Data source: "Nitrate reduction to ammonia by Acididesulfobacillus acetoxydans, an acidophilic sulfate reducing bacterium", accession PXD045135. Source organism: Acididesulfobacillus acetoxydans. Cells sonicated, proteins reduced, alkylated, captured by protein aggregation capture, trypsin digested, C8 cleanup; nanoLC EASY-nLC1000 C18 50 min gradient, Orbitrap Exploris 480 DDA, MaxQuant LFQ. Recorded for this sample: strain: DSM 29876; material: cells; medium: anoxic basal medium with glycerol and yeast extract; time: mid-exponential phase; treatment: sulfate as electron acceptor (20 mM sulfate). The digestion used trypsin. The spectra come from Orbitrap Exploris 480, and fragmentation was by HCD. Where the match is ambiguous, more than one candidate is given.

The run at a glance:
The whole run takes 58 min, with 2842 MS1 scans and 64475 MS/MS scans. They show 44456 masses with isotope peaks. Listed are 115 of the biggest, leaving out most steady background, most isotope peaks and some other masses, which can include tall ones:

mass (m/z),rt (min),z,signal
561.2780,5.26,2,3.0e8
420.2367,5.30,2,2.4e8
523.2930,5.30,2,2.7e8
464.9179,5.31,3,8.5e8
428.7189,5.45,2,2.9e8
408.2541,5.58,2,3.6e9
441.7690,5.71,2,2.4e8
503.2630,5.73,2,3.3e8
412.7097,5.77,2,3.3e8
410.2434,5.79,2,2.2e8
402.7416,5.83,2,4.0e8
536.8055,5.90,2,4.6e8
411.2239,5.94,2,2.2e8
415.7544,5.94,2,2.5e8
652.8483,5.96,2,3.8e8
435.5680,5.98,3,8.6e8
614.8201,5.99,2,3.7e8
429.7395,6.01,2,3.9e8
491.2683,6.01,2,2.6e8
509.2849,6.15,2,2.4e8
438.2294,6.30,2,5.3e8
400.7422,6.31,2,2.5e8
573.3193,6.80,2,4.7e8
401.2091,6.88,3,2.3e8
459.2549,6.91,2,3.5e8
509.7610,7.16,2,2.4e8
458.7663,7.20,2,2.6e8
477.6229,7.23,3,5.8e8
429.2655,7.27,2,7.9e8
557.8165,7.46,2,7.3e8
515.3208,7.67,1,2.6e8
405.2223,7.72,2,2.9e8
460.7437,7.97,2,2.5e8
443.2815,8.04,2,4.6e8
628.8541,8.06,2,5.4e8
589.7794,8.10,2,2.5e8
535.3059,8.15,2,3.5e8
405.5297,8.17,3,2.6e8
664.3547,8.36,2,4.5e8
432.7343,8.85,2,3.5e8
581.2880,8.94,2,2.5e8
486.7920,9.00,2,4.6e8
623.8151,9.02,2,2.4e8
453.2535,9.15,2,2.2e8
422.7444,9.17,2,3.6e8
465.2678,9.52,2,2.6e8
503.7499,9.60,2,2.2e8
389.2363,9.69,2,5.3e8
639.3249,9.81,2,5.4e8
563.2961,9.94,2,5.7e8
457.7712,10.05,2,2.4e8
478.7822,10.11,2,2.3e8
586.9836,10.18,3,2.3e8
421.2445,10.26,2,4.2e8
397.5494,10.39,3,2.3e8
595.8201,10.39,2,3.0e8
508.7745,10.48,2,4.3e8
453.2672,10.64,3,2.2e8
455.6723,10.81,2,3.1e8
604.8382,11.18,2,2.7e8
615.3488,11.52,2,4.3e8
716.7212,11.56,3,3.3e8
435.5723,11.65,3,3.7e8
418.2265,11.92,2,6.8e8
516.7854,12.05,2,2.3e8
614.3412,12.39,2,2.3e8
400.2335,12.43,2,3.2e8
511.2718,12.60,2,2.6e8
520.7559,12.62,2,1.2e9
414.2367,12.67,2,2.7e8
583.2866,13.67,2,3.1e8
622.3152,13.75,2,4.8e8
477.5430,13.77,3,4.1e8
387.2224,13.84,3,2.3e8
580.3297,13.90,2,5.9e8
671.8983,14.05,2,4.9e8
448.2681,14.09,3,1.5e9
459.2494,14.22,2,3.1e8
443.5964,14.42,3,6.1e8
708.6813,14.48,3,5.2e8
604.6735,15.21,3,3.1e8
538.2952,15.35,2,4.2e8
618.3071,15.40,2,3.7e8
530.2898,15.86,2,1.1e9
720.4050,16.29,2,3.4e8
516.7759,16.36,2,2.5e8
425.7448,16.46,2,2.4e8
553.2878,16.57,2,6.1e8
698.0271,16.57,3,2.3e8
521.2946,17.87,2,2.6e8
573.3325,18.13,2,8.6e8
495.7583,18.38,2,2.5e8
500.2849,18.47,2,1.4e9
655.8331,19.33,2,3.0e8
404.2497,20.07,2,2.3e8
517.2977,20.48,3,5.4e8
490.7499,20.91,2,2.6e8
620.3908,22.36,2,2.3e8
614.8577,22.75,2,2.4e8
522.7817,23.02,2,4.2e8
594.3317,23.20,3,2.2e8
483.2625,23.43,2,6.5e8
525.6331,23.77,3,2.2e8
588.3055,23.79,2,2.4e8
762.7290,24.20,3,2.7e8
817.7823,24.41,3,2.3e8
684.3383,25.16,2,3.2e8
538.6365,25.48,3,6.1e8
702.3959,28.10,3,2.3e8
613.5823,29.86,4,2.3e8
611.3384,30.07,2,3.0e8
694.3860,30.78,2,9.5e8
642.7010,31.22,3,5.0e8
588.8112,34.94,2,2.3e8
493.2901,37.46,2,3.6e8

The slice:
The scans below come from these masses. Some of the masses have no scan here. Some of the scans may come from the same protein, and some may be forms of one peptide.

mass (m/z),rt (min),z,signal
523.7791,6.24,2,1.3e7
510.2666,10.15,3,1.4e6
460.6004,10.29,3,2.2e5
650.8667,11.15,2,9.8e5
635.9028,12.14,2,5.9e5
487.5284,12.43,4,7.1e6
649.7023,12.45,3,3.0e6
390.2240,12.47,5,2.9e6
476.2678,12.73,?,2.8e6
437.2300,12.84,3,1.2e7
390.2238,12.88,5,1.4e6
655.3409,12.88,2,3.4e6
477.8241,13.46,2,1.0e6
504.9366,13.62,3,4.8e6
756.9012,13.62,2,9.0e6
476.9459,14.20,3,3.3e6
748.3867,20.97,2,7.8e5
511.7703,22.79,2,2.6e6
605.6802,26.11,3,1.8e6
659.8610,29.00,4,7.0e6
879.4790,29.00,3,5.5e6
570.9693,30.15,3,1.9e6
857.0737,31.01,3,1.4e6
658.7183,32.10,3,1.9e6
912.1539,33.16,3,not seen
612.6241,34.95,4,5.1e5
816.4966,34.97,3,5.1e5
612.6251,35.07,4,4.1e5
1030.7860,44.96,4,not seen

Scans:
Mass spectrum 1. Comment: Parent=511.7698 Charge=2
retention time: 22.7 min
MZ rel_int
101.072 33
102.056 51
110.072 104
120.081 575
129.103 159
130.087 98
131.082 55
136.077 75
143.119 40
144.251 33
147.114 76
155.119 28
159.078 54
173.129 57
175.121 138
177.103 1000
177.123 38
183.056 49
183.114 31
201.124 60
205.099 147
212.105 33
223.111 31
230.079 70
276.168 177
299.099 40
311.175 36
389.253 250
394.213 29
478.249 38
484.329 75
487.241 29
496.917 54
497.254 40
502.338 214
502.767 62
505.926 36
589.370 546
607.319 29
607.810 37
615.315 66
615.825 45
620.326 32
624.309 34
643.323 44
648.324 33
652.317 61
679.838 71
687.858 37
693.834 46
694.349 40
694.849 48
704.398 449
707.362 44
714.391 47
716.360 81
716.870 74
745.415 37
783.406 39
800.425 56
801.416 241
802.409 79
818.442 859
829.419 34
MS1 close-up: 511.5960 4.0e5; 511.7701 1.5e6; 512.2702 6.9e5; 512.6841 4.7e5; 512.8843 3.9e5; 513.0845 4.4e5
Possible peptides: {"GFNDSLLTR": "secure"}
From: DNA recombination RmuC (DEACI_4032, A0A8S0WA76)
Fragment annotation: immonium F (120.081), int. SL-CO (173.129), y1 (175.121), a2 (177.103), int. SL-H2O (183.114), int. SL (201.124), b2 (205.099), int. ND (230.079), y2 (276.168), y3 (389.253), y4-H2O (484.329), y4 (502.338), parent-H2O++ (502.767), y5 (589.370), y6 (704.398), y7-H2O (800.425), y7-NH3 (801.416), y7 (818.442)

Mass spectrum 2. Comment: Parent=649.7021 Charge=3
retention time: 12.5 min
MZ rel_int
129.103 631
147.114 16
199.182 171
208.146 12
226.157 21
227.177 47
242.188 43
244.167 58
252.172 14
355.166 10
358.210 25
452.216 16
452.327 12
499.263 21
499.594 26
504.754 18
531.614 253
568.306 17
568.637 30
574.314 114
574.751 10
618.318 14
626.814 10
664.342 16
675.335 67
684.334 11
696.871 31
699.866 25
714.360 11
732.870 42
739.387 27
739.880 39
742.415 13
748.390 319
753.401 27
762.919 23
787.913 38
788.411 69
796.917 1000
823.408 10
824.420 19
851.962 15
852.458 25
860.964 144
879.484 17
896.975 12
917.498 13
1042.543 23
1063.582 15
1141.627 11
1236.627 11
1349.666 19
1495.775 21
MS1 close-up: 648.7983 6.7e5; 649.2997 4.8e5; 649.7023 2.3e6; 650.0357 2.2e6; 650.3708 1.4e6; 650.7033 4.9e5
Possible peptides: {"IIKPPAGEVYHRVENPK": "secure"}
From: NADH-quinone oxidoreductase subunit D (nuoD, A0A8S0X0P8)
Fragment annotation: y1-H2O (129.103), y1 (147.114), a2 (199.182), y2-H2O (226.157), b2 (227.177), int. IK (242.188), y2 (244.167), int. PAGE (355.166), y3 (358.210), int. PPAGE (452.216), b4 (452.327), int. RVEN (499.263), y14+++ (531.614), y5-H2O (568.306), y15+++ (574.314), y11++ (664.342), y12++ (699.866), y13-H2O++ (739.387), y13-NH3++ (739.880), y6 (742.415), y13++ (748.390), y14-H2O++ (787.913), y14-NH3++ (788.411), y14++ (796.917), y15-H2O++ (851.962), b15++ (852.458), y15++ (860.964), y7 (879.484), y16++ (917.498), y8 (1042.543), y9 (1141.627), y13 (1495.775)

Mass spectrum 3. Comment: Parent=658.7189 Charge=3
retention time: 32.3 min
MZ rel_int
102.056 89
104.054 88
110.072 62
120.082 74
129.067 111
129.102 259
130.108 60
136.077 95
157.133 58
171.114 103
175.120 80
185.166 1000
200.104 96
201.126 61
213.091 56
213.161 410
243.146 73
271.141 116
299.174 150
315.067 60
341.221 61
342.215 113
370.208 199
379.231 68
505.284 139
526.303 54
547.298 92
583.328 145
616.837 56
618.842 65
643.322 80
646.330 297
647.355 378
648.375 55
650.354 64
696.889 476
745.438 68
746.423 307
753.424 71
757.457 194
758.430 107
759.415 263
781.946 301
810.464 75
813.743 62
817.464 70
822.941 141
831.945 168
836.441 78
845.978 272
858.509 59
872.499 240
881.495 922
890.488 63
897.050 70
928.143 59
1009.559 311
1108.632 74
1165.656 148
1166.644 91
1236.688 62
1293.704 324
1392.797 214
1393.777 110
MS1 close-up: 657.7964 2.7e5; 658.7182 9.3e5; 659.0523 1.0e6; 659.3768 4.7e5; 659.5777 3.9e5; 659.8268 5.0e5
Possible peptides: {"VIAGAAVVGAGVHLIGNAATGR": "secure"}
From: Ferredoxin hydrogenase (DEACI_0834, A0A8S0WEJ3)
Fragment annotation: immonium H (110.072), int. AG (129.067), int. AV (171.114), y1 (175.120), a2 (185.166), int. AGA (200.104), b2 (213.161), int. AGAA (271.141), int. GAAV (299.174), b4 (341.221), y10++ (505.284), y12++ (583.328), y13++ (618.842), y7 (646.330), y14++ (647.355), y15++ (696.889), y16++ (746.423), y8 (759.415), y17++ (781.946), y18++ (817.464), y19++ (845.978), y9 (872.499), y20++ (881.495), y10 (1009.559), y11 (1108.632), y12 (1165.656), y13 (1236.688), y14 (1293.704)

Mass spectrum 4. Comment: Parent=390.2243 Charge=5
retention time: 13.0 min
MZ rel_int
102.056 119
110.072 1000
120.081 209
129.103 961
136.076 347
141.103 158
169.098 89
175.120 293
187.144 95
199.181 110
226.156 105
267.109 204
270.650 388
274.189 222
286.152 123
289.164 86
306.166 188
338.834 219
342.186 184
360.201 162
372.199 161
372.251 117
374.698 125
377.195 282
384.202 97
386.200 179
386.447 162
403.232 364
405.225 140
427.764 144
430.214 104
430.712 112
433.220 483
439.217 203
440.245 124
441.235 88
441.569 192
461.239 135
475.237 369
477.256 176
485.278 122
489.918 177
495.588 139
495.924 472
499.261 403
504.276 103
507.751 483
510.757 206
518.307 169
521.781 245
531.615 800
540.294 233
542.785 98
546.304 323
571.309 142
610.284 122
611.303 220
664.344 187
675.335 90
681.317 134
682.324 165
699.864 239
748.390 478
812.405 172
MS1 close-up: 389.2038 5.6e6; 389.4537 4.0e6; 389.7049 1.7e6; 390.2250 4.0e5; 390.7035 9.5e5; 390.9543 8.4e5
Same neutral mass as scan 2, in a different charge state. Shared peaks include that scan's y11++, y12++, y13++ and y14+++.
Possible peptides: {"IIKPPAGEVYHRVENPK": "probable"}
From: NADH-quinone oxidoreductase subunit D (nuoD, A0A8S0X0P8)
Fragment annotation: immonium E (102.056), immonium H (110.072), y1-H2O (129.103), immonium Y (136.076), a2 (199.181), y2-H2O (226.156), y7++ (440.245), y13+++ (499.261), y8++ (521.781), y14+++ (531.615), y9++ (571.309), y11++ (664.344), y12++ (699.864), y13++ (748.390)
Probable second peptide in the scan: REFIHEHAHEVR [z=4] - y1 (175.120), y2 (274.189), b2 (286.152), y3 (403.232), b3 (433.220), y4 (540.294), b4 (546.304), b6 (812.405)

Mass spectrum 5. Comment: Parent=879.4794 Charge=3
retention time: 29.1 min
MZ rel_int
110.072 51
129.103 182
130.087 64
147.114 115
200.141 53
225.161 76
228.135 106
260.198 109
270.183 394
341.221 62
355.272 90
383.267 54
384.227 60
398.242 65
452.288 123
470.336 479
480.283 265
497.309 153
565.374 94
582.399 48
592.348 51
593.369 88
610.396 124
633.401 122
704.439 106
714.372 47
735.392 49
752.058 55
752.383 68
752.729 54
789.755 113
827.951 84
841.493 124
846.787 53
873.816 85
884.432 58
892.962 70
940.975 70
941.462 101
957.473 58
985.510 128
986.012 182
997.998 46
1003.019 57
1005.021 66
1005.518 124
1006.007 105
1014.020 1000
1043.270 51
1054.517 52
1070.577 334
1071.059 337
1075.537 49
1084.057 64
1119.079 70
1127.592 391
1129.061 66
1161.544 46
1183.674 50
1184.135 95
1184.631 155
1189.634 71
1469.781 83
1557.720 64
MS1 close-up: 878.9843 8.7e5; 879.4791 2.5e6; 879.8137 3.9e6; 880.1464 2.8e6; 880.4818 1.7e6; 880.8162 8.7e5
Possible peptides: {"VGLLNIGGEEGKGNDLTQHAYPLLK": "secure"}
From: Phosphate acyltransferase (plsX, A0A8S0X0R7)
Fragment annotation: immonium H (110.072), a2 (129.103), y1-NH3 (130.087), y1 (147.114), int. LN-CO (200.141), int. LN (228.135), y2 (260.198), b3 (270.183), int. LLN (341.221), y3-H2O (355.272), b4 (383.267), int. GLLN (398.242), y4 (470.336), b5-NH3 (480.283), b5 (497.309), a6 (582.399), y10++ (592.348), b6-NH3 (593.369), b6 (610.396), y5 (633.401), y6 (704.439), y13++ (735.392), y22+++ (789.755), y15++ (827.951), y7 (841.493), y18++ (985.510), y18++ isotope (986.012), y19-H2O++ (1005.021), y19-H2O++ isotope (1005.518), y19++ (1014.020), b21-NH3++ (1075.537), b21++ (1084.057), y21-NH3++ (1119.079), y21++ (1127.592), y22++ (1184.135), y22++ isotope (1184.631), y13 (1469.781)

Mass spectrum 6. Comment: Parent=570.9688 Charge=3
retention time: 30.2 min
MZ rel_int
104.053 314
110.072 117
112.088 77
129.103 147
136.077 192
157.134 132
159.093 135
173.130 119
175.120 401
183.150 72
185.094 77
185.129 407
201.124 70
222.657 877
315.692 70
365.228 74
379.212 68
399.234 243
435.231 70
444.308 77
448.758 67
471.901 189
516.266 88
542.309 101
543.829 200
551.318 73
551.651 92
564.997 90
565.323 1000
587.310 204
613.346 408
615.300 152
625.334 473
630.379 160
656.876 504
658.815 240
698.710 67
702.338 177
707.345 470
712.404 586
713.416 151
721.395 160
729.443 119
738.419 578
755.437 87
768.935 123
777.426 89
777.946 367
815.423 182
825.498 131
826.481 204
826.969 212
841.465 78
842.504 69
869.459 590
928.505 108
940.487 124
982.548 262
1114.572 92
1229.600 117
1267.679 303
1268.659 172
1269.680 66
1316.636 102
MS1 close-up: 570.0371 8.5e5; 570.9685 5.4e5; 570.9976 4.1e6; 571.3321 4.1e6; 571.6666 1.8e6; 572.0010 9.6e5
Possible peptides: no peptide assigned
Several fragments fit a peptide of similar m/z: RLEPELMLVADRLR [z=3] - y1 (175.120), b3 (399.234), b5 (625.334), b6 (738.419), b7 (869.459), b11 (1267.679)

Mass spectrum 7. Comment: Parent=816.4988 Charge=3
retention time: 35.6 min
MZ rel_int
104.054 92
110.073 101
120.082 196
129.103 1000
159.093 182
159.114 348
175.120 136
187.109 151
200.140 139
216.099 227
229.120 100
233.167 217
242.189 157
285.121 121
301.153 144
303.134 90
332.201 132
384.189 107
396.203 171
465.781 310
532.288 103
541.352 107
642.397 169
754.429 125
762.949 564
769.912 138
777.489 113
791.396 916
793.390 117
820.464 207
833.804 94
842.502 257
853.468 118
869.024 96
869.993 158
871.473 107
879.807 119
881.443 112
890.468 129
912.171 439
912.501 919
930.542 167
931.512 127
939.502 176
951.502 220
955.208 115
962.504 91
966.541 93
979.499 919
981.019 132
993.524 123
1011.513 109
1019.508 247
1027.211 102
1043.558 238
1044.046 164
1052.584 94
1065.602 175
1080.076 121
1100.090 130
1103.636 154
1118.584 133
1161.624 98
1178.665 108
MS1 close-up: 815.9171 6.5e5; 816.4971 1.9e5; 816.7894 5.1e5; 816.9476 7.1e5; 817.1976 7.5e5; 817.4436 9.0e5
Possible peptides: {"LKSVGILPKELAENLSITGPVLR": "probable"}
From: NADH-quinone oxidoreductase subunit D (nuoD, A0A8S0X0P8)
Fragment annotation: y1 (175.120), b2 (242.189), y5 (541.352), y6 (642.397), y15++ (820.464), y8 (842.502), y21++ (1103.636)

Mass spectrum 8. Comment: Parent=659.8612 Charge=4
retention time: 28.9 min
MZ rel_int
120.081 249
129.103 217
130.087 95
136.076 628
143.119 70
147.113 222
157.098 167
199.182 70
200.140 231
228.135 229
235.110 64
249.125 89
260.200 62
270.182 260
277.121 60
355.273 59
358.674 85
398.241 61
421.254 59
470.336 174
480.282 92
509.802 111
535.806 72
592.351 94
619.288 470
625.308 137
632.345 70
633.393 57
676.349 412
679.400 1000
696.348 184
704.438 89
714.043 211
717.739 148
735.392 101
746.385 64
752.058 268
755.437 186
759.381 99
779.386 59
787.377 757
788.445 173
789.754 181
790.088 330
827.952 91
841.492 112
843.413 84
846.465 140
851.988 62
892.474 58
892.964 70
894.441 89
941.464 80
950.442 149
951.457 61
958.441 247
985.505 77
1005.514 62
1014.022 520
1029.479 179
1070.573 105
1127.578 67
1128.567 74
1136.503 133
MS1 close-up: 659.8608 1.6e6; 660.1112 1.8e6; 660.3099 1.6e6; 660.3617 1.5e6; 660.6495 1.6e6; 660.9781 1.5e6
Same neutral mass as scan 5, at another charge and at about the same time. Shared peaks include scan 5's y7, y10++, y13++, y15++, y18++, y19++, y21++ and y22+++.
Possible peptides: {"VGLLNIGGEEGKGNDLTQHAYPLLK": "secure"}
From: Phosphate acyltransferase (plsX, A0A8S0X0R7)
Fragment annotation: a2 (129.103), y1-NH3 (130.087), immonium Y (136.076), y1 (147.113), b2 (157.098), int. LN-CO (200.140), int. LN (228.135), int. AY (235.110), y2 (260.200), b3 (270.182), y3-H2O (355.273), int. GLLN (398.241), y7++ (421.254), y4 (470.336), b5-NH3 (480.282), y9++ (535.806), y10++ (592.351), y5 (633.393), y19+++ (676.349), y6 (704.438), y20+++ (714.043), y13++ (735.392), y21+++ (752.058), y22+++ (789.754), y22+++ isotope (790.088), y15++ (827.952), y7 (841.492), y24+++ (846.465), y16++ (892.474), y18++ (985.505), y19-NH3++ (1005.514), y19++ (1014.022), y20++ (1070.573), y21++ (1127.578)
Probable second peptide in the scan: RFEADPAYADFATM(ox)MVK [z=3] - b5 (619.288), y5 (625.308), y6 (696.348), b7 (787.377), y7 (843.413), b8 (950.442), y8 (958.441), y9 (1029.479), b10 (1136.503)

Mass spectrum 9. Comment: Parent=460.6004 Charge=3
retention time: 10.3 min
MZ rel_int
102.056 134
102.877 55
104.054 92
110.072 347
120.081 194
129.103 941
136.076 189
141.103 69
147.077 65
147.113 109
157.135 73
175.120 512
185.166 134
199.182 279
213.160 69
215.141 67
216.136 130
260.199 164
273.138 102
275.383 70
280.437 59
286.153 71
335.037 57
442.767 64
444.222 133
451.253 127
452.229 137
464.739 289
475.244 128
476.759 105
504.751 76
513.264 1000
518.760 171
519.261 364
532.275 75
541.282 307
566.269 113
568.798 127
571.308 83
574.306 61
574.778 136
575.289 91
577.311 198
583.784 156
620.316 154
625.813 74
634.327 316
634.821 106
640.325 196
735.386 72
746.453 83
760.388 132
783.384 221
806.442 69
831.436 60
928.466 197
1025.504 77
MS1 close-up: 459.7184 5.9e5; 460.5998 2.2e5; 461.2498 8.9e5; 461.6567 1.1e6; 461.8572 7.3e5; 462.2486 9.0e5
Relative to scan 2, the neutral mass is about 567.31 Da lighter. Shifted by that mass, divided by the ion's charge: that scan's y8 to 475.244 (y3 here), y13 to 928.466 (y8 here), y13++ to 464.739 (y8++ here), y14++ to 513.264 (y9++ here), y15++ to 577.311 (y10++ here).
Possible peptides: {"IIKPPAGEVYHR": "secure"}
From: NADH-quinone oxidoreductase subunit D (nuoD, A0A8S0X0P8)
Fragment annotation: immonium E (102.056), immonium H (110.072), immonium Y (136.076), y1 (175.120), a2 (199.182), y8++ (464.739), y3 (475.244), y9-NH3++ (504.751), y9++ (513.264), y10-NH3++ (568.798), y4 (574.306), y10++ (577.311), y8 (928.466)

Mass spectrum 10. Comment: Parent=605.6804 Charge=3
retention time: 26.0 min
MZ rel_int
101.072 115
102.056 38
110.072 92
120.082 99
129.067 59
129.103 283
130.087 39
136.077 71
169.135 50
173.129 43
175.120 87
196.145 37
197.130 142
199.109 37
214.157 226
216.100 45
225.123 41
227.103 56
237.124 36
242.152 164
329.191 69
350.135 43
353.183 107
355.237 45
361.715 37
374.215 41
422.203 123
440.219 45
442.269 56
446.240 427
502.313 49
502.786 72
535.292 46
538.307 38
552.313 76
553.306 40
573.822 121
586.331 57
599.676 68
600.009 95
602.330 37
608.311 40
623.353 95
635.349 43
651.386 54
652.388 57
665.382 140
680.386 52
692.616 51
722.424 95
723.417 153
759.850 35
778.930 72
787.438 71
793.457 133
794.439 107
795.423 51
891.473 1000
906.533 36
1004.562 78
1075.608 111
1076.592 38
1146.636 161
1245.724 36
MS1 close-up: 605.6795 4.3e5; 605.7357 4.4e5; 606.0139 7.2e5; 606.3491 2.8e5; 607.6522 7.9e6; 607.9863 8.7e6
Possible peptides: {"QIQSLVAALPEYKQAR": "secure"}
From: 5-formyltetrahydrofolate cyclo-ligase (DEACI_0617, A0A8S0X4D3)
Fragment annotation: a1 (101.072), immonium E (102.056), immonium Y (136.077), y1 (175.120), int. PE-CO (199.109), a2 (214.157), int. QS (216.100), b2-NH3 (225.123), int. PE (227.103), b2 (242.152), b3-NH3 (353.183), int. LVAA (355.237), y3 (374.215), b4-NH3 (440.219), int. IQSL (442.269), y7++ (446.240), y4 (502.313), y8++ (502.786), y9++ (538.307), b5-H2O (552.313), b5-NH3 (553.306), y10++ (573.822), parent-H2O+++ (599.676), parent-NH3+++ (600.009), y11++ (623.353), b6-H2O (651.386), y5 (665.382), b7-H2O (722.424), y13++ (723.417), y14-NH3++ (778.930), y14++ (787.438), b8-H2O (793.457), b8-NH3 (794.439), y7 (891.473), b9-H2O (906.533), y8 (1004.562), y9 (1075.608), y10 (1146.636), y11 (1245.724)

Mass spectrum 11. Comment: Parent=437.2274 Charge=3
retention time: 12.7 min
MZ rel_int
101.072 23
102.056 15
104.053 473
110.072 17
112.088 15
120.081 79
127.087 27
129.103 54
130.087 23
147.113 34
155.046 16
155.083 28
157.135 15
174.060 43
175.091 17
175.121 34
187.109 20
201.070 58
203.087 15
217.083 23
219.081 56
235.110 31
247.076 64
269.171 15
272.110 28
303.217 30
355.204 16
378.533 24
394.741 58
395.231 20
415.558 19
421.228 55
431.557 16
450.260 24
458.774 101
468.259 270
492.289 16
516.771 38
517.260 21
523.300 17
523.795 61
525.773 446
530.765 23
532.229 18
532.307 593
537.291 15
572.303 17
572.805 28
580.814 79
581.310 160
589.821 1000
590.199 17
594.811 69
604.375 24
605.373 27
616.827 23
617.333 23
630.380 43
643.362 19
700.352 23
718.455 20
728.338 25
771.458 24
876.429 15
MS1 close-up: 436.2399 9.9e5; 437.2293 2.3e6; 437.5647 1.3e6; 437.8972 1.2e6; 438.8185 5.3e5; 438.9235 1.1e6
Possible peptides: {"MDFQSRLERK": "probable"}
From: Ferredoxin hydrogenase (DEACI_0834, A0A8S0WEJ3)
Fragment annotation: immonium Q (101.072), immonium E (102.056), immonium M (104.053), immonium R-NH3 (112.088), immonium F (120.081), y1-H2O (129.103), y1-NH3 (130.087), y1 (147.113), a2 (219.081), b2 (247.076), y2 (303.217), y8+++ (355.204), y6++ (394.741), parent-NH3+++ (431.557), y7-NH3++ (450.260), y7++ (458.774), y8-H2O++ (523.300), y8-NH3++ (523.795), y8++ (532.307), y9-H2O++ (580.814), y9-NH3++ (581.310), y9++ (589.821), y6-NH3 (771.458)

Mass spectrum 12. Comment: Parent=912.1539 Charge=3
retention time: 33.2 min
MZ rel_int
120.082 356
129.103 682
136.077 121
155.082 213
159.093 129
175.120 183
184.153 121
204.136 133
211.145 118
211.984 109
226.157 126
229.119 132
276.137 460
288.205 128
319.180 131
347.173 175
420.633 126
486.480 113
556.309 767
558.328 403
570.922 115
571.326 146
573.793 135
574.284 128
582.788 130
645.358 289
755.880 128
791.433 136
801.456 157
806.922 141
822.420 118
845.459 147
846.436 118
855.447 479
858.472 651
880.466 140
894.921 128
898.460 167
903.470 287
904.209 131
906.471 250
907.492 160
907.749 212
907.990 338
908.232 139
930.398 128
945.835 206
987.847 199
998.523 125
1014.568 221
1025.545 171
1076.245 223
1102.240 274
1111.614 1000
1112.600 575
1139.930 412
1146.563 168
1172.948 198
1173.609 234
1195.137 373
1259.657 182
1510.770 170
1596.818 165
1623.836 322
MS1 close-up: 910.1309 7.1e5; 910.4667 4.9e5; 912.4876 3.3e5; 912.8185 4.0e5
Possible peptides: {"AGFAPLYVRTDTMSLPGVGGVSPGTVGK": "probable"}
From: Ferredoxin hydrogenase (DEACI_0834, A0A8S0WEJ3)
Fragment annotation: immonium F (120.082), y1-H2O (129.103), immonium Y (136.077), y2 (204.136), b3 (276.137), a4 (319.180), b4 (347.173), y13++ (556.309), y6 (558.328), y7 (645.358), b14++ (755.880), y9 (801.456), y10 (858.472), y19++ (880.466), parent-NH3+++ (906.471), y12 (1014.568), y13 (1111.614), b11-H2O (1173.609), b14 (1510.770), b15 (1623.836)

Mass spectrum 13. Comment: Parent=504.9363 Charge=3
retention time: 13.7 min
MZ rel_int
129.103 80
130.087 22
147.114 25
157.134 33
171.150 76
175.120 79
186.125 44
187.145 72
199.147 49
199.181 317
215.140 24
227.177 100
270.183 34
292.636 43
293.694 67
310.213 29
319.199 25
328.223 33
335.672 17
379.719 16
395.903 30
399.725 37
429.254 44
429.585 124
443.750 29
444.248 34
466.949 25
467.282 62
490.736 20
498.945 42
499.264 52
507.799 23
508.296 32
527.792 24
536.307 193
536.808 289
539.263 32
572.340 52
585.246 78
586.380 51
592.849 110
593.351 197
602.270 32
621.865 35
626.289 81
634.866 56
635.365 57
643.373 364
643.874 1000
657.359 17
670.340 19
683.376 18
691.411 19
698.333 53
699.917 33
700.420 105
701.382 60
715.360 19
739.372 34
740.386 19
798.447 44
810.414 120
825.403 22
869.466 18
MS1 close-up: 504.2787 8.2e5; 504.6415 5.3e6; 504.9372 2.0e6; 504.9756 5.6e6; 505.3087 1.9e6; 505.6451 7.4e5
Possible peptides: {"QAMRDIPEGPVTAK": "probable"}
From: NADH-quinone oxidoreductase subunit D (nuoD, A0A8S0X0P8)
Fragment annotation: y1-H2O (129.103), y1-NH3 (130.087), y1 (147.114), b5-H2O++ (292.636), y3 (319.199), y8++ (399.725), b9-H2O++ (490.736), parent-NH3+++ (499.264), b10-H2O++ (539.263), y6 (572.340), b5-NH3 (585.246), b5 (602.270), y12++ (657.359), y7-H2O (683.376), b6-NH3 (698.333), y7 (701.382), b6 (715.360), y8 (798.447)
Probable second peptide in the scan: VVALSGGYSR [z=2] - y1 (175.120), b2 (199.147), b3 (270.183), y6 (626.289), y7 (739.372), y8 (810.414)

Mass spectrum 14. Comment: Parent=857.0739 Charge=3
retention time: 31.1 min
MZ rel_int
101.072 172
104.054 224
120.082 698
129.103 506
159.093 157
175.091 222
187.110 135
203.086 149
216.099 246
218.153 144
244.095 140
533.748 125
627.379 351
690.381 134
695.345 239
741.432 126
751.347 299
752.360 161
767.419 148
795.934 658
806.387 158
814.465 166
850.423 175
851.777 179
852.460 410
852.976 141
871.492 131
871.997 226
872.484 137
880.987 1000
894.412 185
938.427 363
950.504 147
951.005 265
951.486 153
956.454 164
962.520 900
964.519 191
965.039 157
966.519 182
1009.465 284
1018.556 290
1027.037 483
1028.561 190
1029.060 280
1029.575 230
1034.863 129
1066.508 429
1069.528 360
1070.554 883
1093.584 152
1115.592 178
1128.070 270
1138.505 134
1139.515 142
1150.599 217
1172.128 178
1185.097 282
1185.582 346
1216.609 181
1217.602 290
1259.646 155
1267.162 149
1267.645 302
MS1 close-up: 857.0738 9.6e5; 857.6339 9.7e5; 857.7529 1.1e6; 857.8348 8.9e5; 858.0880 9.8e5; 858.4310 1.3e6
Possible peptides: {"SVAFLHADDLFSQEADQGGEAYAK": "probable"}
From: Leu/Ile/Val-binding protein homolog 5 (DEACI_1848, A0A8S0Y2U3)
Fragment annotation: immonium Q (101.072), immonium F (120.082), y1-H2O (129.103), b2 (187.110), y2 (218.153), y7 (695.345), y8-NH3 (806.387), y9 (938.427), b9 (956.454), y10 (1009.465), b10 (1069.528), y11 (1138.505), y11 isotope (1139.515), b11 (1216.609)

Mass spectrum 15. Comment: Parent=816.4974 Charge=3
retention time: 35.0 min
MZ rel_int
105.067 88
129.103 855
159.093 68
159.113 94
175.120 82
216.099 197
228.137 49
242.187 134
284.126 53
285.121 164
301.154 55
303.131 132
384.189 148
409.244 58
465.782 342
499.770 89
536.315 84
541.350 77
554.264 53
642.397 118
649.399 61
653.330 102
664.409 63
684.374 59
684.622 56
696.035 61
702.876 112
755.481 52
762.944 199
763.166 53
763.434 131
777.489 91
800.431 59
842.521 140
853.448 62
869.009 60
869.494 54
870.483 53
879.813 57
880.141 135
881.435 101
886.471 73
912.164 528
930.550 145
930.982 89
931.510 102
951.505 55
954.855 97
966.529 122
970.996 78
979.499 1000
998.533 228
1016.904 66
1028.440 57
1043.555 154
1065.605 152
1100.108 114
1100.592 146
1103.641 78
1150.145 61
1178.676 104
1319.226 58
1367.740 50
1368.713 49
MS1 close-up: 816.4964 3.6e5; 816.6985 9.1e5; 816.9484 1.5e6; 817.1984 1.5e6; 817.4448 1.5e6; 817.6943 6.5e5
Same precursor as scan 7. Recurring here: that scan's b2, y1, y5, y6, y8 and y21++.
Possible peptides: {"LKSVGILPKELAENLSITGPVLR": "probable"}
From: NADH-quinone oxidoreductase subunit D (nuoD, A0A8S0X0P8)
Fragment annotation: y1 (175.120), b2 (242.187), y5 (541.350), y6 (642.397), y7 (755.481), y8 (842.521), y16++ (869.009), y21++ (1103.641)
Probable second peptide in the scan: SQSVKPPELVIKPVQNDMEVDIPEFLRR [z=4] - b2 (216.099), b3 (303.131), b8 (853.448), b9 (966.529), b10 (1065.605)

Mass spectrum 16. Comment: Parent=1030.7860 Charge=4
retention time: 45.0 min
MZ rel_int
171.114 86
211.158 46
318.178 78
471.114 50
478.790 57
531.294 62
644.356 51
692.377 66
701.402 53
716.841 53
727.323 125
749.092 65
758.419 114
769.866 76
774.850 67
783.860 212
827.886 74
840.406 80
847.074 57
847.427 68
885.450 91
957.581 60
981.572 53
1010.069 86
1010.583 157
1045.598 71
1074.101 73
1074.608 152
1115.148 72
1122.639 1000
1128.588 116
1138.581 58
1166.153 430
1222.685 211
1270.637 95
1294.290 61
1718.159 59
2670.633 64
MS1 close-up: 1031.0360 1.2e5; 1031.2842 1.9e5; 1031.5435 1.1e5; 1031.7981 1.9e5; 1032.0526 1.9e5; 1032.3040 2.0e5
Possible peptides: {"IGAPDAATGSLANEGKLVHDGYTLWQNLVNQQGGLNVNGK": "uncertain"}
From: Leu/Ile/Val-binding protein homolog 5 (DEACI_1848, A0A8S0Y2U3), if the peptide is right
Fragment annotation: b2 (171.114), y3 (318.178), y5 (531.294), y7 (701.402), y8 (758.419), y11 (1128.588)

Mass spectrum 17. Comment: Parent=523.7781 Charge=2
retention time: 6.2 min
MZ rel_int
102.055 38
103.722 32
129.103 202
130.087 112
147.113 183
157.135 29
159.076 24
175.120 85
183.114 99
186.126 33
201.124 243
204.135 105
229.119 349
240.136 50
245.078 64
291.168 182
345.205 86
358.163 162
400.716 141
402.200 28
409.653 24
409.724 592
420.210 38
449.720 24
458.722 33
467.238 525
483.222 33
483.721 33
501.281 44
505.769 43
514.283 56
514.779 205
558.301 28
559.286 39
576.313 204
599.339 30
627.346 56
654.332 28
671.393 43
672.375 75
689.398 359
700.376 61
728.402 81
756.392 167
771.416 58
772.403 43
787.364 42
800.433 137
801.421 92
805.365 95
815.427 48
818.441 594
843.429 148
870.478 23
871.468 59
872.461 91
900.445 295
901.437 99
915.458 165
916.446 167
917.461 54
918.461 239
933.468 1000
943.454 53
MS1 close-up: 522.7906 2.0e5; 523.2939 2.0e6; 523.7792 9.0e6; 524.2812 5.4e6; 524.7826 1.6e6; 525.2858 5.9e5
Possible peptides: {"LDEIRESGK": "secure"}
From: NADH-quinone oxidoreductase subunit D (nuoD, A0A8S0X0P8)
Fragment annotation: immonium E (102.055), y1-H2O (129.103), y1-NH3 (130.087), y1 (147.113), y2-H2O (186.126), a2 (201.124), y2 (204.135), b2 (229.119), int. DE (245.078), y3 (291.168), y6++ (345.205), b3 (358.163), y7-H2O++ (400.716), y4-H2O (402.200), y7++ (409.724), y4 (420.210), y8-NH3++ (458.722), y8++ (467.238), parent-H2O++ (514.779), y5-H2O (558.301), y5-NH3 (559.286), y5 (576.313), b5 (627.346), y6-H2O (671.393), y6-NH3 (672.375), y6 (689.398), a6 (728.402), b6 (756.392), y7-H2O (800.433), y7-NH3 (801.421), a7 (815.427), y7 (818.441), b7 (843.429), b8 (900.445), y8-H2O (915.458), y8-NH3 (916.446), y8 (933.468)

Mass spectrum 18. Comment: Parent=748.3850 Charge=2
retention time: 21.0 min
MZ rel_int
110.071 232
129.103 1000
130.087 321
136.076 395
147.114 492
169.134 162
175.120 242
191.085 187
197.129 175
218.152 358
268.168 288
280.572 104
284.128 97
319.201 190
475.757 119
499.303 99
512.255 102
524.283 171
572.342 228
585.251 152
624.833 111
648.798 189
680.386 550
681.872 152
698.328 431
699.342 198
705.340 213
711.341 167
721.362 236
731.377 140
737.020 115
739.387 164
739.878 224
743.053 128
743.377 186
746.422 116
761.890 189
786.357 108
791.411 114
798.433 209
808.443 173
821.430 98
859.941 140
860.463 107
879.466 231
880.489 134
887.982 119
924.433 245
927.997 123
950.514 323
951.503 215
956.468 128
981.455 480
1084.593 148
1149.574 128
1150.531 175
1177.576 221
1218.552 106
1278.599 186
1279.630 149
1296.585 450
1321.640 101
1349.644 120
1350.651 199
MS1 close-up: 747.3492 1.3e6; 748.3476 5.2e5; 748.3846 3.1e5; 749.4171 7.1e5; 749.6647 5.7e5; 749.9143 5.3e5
Against scan 13, this peptide measures about 17.03 Da lighter. Shared peaks include that scan's y1, y3, y6 and y8. Moved by the same mass: scan 13's b5 to 585.251, b6 to 698.328.
Possible peptides: {"(pyro)-QAMRDIPEGPVTAK": "secure"}
From: NADH-quinone oxidoreductase subunit D (nuoD, A0A8S0X0P8)
Fragment annotation: y1-H2O (129.103), y1-NH3 (130.087), y1 (147.114), y2 (218.152), int. PEG (284.128), y3 (319.201), y6 (572.342), b5 (585.251), b6 (698.328), parent-H2O++ (739.387), parent-NH3++ (739.878), y8 (798.433), b8 (924.433), b9 (981.455), a11 (1149.574), b11 (1177.576), b13 (1349.644)

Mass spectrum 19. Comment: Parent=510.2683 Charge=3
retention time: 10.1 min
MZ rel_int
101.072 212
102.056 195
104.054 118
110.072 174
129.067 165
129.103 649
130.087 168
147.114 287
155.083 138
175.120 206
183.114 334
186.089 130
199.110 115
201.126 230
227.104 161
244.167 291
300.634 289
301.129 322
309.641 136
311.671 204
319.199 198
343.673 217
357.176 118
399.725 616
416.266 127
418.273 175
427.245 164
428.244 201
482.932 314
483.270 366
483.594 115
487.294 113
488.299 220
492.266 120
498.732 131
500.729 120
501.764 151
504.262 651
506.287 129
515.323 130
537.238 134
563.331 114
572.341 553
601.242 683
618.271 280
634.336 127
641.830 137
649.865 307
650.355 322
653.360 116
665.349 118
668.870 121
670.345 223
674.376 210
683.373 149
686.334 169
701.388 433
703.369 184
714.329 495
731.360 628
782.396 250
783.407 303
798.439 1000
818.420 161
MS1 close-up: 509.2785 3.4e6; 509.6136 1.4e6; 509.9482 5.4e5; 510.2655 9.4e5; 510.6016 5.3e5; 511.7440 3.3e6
Against scan 13, this peptide measures about 16.00 Da heavier. The peaks in common include that scan's y1, y3, y6, y7, y8 and y8++. Moved by the same mass, divided by the ion's charge: that scan's b5 to 618.271, b6 to 731.360, y12++ to 665.349.
Possible peptides: {"QAM(ox)RDIPEGPVTAK": "secure"}
From: NADH-quinone oxidoreductase subunit D (nuoD, A0A8S0X0P8)
Fragment annotation: a1 (101.072), immonium E (102.056), immonium M (104.054), y1-H2O (129.103), y1-NH3 (130.087), y1 (147.114), int. GP (155.083), int. PE-CO (199.110), y2-NH3 (201.126), int. PE (227.104), b5-H2O++ (300.634), b5-NH3++ (301.129), b5++ (309.641), y3 (319.199), b6-H2O++ (357.176), y8++ (399.725), y4 (418.273), b9-H2O++ (498.732), parent-H2O+++ (504.262), y5 (515.323), y6 (572.341), b5-NH3 (601.242), b5 (618.271), y12++ (665.349), y7-H2O (683.373), y7 (701.388), b6-NH3 (714.329), b6 (731.360), y8 (798.439)

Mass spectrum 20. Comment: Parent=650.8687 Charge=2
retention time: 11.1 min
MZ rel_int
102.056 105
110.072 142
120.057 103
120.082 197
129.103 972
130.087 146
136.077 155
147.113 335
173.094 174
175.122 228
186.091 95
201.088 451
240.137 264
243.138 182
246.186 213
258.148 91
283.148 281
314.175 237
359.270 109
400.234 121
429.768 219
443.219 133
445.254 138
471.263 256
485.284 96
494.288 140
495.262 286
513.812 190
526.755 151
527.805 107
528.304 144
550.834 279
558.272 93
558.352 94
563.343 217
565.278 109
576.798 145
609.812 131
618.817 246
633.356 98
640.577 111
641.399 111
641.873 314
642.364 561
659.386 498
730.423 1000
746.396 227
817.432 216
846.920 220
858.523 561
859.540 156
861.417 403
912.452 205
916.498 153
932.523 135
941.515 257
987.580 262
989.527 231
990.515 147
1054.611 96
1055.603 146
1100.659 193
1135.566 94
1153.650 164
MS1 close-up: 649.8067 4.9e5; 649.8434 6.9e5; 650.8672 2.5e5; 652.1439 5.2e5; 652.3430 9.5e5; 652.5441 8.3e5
Possible peptides: {"AELEKATLQAAR": "secure"}
From: Formiminotransferase-cyclodeaminase protein (DEACI_0866, A0A8S0WLW6)
Fragment annotation: immonium E (102.056), a2 (173.094), y1 (175.122), b2 (201.088), b3 (314.175), y8++ (429.768), b4 (443.219), y4 (445.254), y9-H2O++ (485.284), y9++ (494.288), b10++ (528.304), y10++ (550.834), y5 (558.352), parent-H2O++ (641.873), parent-NH3++ (642.364), y6 (659.386), y7 (730.423), y8 (858.523), y9 (987.580), b10 (1055.603), y10 (1100.659)

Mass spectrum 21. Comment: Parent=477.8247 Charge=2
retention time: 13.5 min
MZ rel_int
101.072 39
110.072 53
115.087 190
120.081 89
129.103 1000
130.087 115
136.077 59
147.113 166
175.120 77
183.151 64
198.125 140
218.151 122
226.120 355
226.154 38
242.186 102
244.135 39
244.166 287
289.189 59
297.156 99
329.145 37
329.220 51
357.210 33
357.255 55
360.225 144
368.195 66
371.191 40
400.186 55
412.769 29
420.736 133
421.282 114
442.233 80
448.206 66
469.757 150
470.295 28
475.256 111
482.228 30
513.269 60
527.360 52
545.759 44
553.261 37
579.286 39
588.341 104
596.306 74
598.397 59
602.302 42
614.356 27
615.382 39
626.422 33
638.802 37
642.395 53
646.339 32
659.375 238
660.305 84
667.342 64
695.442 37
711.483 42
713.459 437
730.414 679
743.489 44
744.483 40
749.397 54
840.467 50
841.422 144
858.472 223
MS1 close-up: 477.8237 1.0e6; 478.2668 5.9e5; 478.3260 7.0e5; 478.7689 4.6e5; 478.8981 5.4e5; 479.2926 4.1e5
Possible peptides: {"LKSVGILPK": "secure"}
From: NADH-quinone oxidoreductase subunit D (nuoD, A0A8S0X0P8)
Fragment annotation: y1-H2O (129.103), y1-NH3 (130.087), y1 (147.113), b2 (242.186), y2 (244.166), b3 (329.220), y3 (357.255), y8-NH3++ (412.769), y8++ (421.282), y5 (527.360), b6 (598.397), y6 (626.422), y7-H2O (695.442), b7 (711.483), y7 (713.459)

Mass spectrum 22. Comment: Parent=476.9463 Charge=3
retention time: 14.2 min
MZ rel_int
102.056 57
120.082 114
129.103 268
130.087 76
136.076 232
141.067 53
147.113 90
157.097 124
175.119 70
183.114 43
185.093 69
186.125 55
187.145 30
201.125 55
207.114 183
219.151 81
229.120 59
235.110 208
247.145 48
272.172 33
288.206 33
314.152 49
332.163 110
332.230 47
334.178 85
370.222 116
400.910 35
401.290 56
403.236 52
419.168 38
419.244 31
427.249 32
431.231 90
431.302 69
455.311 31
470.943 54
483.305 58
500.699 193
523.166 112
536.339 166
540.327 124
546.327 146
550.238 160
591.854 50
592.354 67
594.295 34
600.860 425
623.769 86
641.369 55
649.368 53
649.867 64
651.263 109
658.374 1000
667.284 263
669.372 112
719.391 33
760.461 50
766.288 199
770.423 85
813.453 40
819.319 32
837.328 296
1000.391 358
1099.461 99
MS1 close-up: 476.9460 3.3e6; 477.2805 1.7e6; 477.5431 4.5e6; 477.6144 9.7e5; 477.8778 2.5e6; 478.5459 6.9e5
Against scan 17, this peptide measures about 382.28 Da heavier. Recurring here: scan 17's b2. Shifted by that mass, divided by the ion's charge: scan 17's y6++ to 536.339 (y9++ here), y7++ to 600.860 (y10++ here), y8++ to 658.374 (y11++ here).
Possible peptides: {"LDEIRESGKILR": "probable"}
From: NADH-quinone oxidoreductase subunit D (nuoD, A0A8S0X0P8)
Fragment annotation: immonium E (102.056), y1 (175.119), a2 (201.125), b2 (229.120), y2 (288.206), y10+++ (400.910), y3 (401.290), parent-H2O+++ (470.943), y9++ (536.339), y10-H2O++ (591.854), y10-H2O++ isotope (592.354), y10++ (600.860), y11-H2O++ (649.368), y11-NH3++ (649.867), y11++ (658.374)
Probable second peptide in the scan: RVNLGETLDVGKK [z=3] - y1 (147.113), y3 (332.230), b3 (370.222), y4 (431.302), b4 (483.305), b5 (540.327), y5 (546.327), b6 (669.372), y7 (760.461), b7 (770.423)

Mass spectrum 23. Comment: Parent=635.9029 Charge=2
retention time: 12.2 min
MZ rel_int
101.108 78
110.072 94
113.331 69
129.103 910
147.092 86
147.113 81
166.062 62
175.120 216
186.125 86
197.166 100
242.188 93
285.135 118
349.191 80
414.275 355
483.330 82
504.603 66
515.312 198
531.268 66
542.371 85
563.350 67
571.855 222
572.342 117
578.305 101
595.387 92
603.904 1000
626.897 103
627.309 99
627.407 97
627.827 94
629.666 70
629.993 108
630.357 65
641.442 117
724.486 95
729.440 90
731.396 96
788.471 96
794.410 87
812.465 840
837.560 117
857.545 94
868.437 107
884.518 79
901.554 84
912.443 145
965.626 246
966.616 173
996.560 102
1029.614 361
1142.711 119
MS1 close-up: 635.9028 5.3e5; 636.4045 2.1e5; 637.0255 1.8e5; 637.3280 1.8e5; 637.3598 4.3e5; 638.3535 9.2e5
Possible peptides: {"KLGALM(ox)VKPGLK": "secure"}
From: Phosphate acyltransferase (plsX, A0A8S0X0R7)
Fragment annotation: a1 (101.108), y1-H2O (129.103), y1 (147.113), b2 (242.188), y4 (414.275), b5 (483.330), y10++ (515.312), y5 (542.371), y11-NH3++ (563.350), y11++ (571.855), parent-CH4SO++ (603.904), parent-H2O++ (626.897), b6 (630.357), y6 (641.442), b7 (729.440), y7 (788.471), y8-CH4SO (837.560), b8 (857.545), y8-NH3 (884.518), y8 (901.554), y10-CH4SO (965.626), y10 (1029.614), y11 (1142.711)

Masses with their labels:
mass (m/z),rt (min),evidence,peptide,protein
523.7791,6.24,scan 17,LDEIRESGK,nuoD
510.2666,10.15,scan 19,QAM(ox)RDIPEGPVTAK,nuoD
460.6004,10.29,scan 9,IIKPPAGEVYHR,nuoD
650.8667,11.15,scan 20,AELEKATLQAAR,Formiminotransferase-cyclodeaminase protein (A0A8S0WLW6)
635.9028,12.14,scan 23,KLGALM(ox)VKPGLK,plsX
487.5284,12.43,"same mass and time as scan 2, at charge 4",IIKPPAGEVYHRVENPK,nuoD
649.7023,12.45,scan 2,IIKPPAGEVYHRVENPK,nuoD
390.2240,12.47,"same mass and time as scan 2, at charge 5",IIKPPAGEVYHRVENPK,nuoD
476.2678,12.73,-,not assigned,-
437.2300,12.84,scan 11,MDFQSRLERK,Ferredoxin hydrogenase (A0A8S0WEJ3)
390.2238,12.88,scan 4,IIKPPAGEVYHRVENPK,nuoD
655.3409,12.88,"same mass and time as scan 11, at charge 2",MDFQSRLERK,Ferredoxin hydrogenase (A0A8S0WEJ3)
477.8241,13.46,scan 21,LKSVGILPK,nuoD
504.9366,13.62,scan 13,QAMRDIPEGPVTAK,nuoD
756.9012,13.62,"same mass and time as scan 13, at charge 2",QAMRDIPEGPVTAK,nuoD
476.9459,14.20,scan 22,LDEIRESGKILR,nuoD
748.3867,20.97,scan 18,(pyro)-QAMRDIPEGPVTAK,nuoD
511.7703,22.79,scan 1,GFNDSLLTR,DNA recombination RmuC (A0A8S0WA76)
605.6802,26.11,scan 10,QIQSLVAALPEYKQAR,5-formyltetrahydrofolate cyclo-ligase (A0A8S0X4D3)
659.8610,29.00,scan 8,VGLLNIGGEEGKGNDLTQHAYPLLK,plsX
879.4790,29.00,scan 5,VGLLNIGGEEGKGNDLTQHAYPLLK,plsX
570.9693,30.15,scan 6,not assigned,-
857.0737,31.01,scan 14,SVAFLHADDLFSQEADQGGEAYAK,Leu/Ile/Val-binding protein homolog 5 (A0A8S0Y2U3)
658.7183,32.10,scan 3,VIAGAAVVGAGVHLIGNAATGR,Ferredoxin hydrogenase (A0A8S0WEJ3)
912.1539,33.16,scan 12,AGFAPLYVRTDTMSLPGVGGVSPGTVGK,Ferredoxin hydrogenase (A0A8S0WEJ3)
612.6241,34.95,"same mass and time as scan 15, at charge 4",LKSVGILPKELAENLSITGPVLR,nuoD
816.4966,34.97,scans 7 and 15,LKSVGILPKELAENLSITGPVLR,nuoD
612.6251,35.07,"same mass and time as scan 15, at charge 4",LKSVGILPKELAENLSITGPVLR,nuoD
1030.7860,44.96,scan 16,IGAPDAATGSLANEGKLVHDGYTLWQNLVNQQGGLNVNGK (uncertain),"Leu/Ile/Val-binding protein homolog 5 (A0A8S0Y2U3), if the peptide is right"

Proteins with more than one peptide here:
- Scans 2, 4, 7, 9, 13, 15, 17, 18, 19, 21 and 22: 7 peptides of NADH-quinone oxidoreductase subunit D (nuoD, A0A8S0X0P8). These scans cover residues 201-223, 263-288 and 292-308 of its 367 residues.
- Scans 3, 11 and 12: 3 peptides of Ferredoxin hydrogenase (DEACI_0834, A0A8S0WEJ3). These scans cover residues 1-10 and 303-352 of its 373 residues.
- Scans 5, 8 and 23: 2 peptides of Phosphate acyltransferase (plsX, A0A8S0X0R7). These scans cover residues 174-198 and 257-268 of its 331 residues.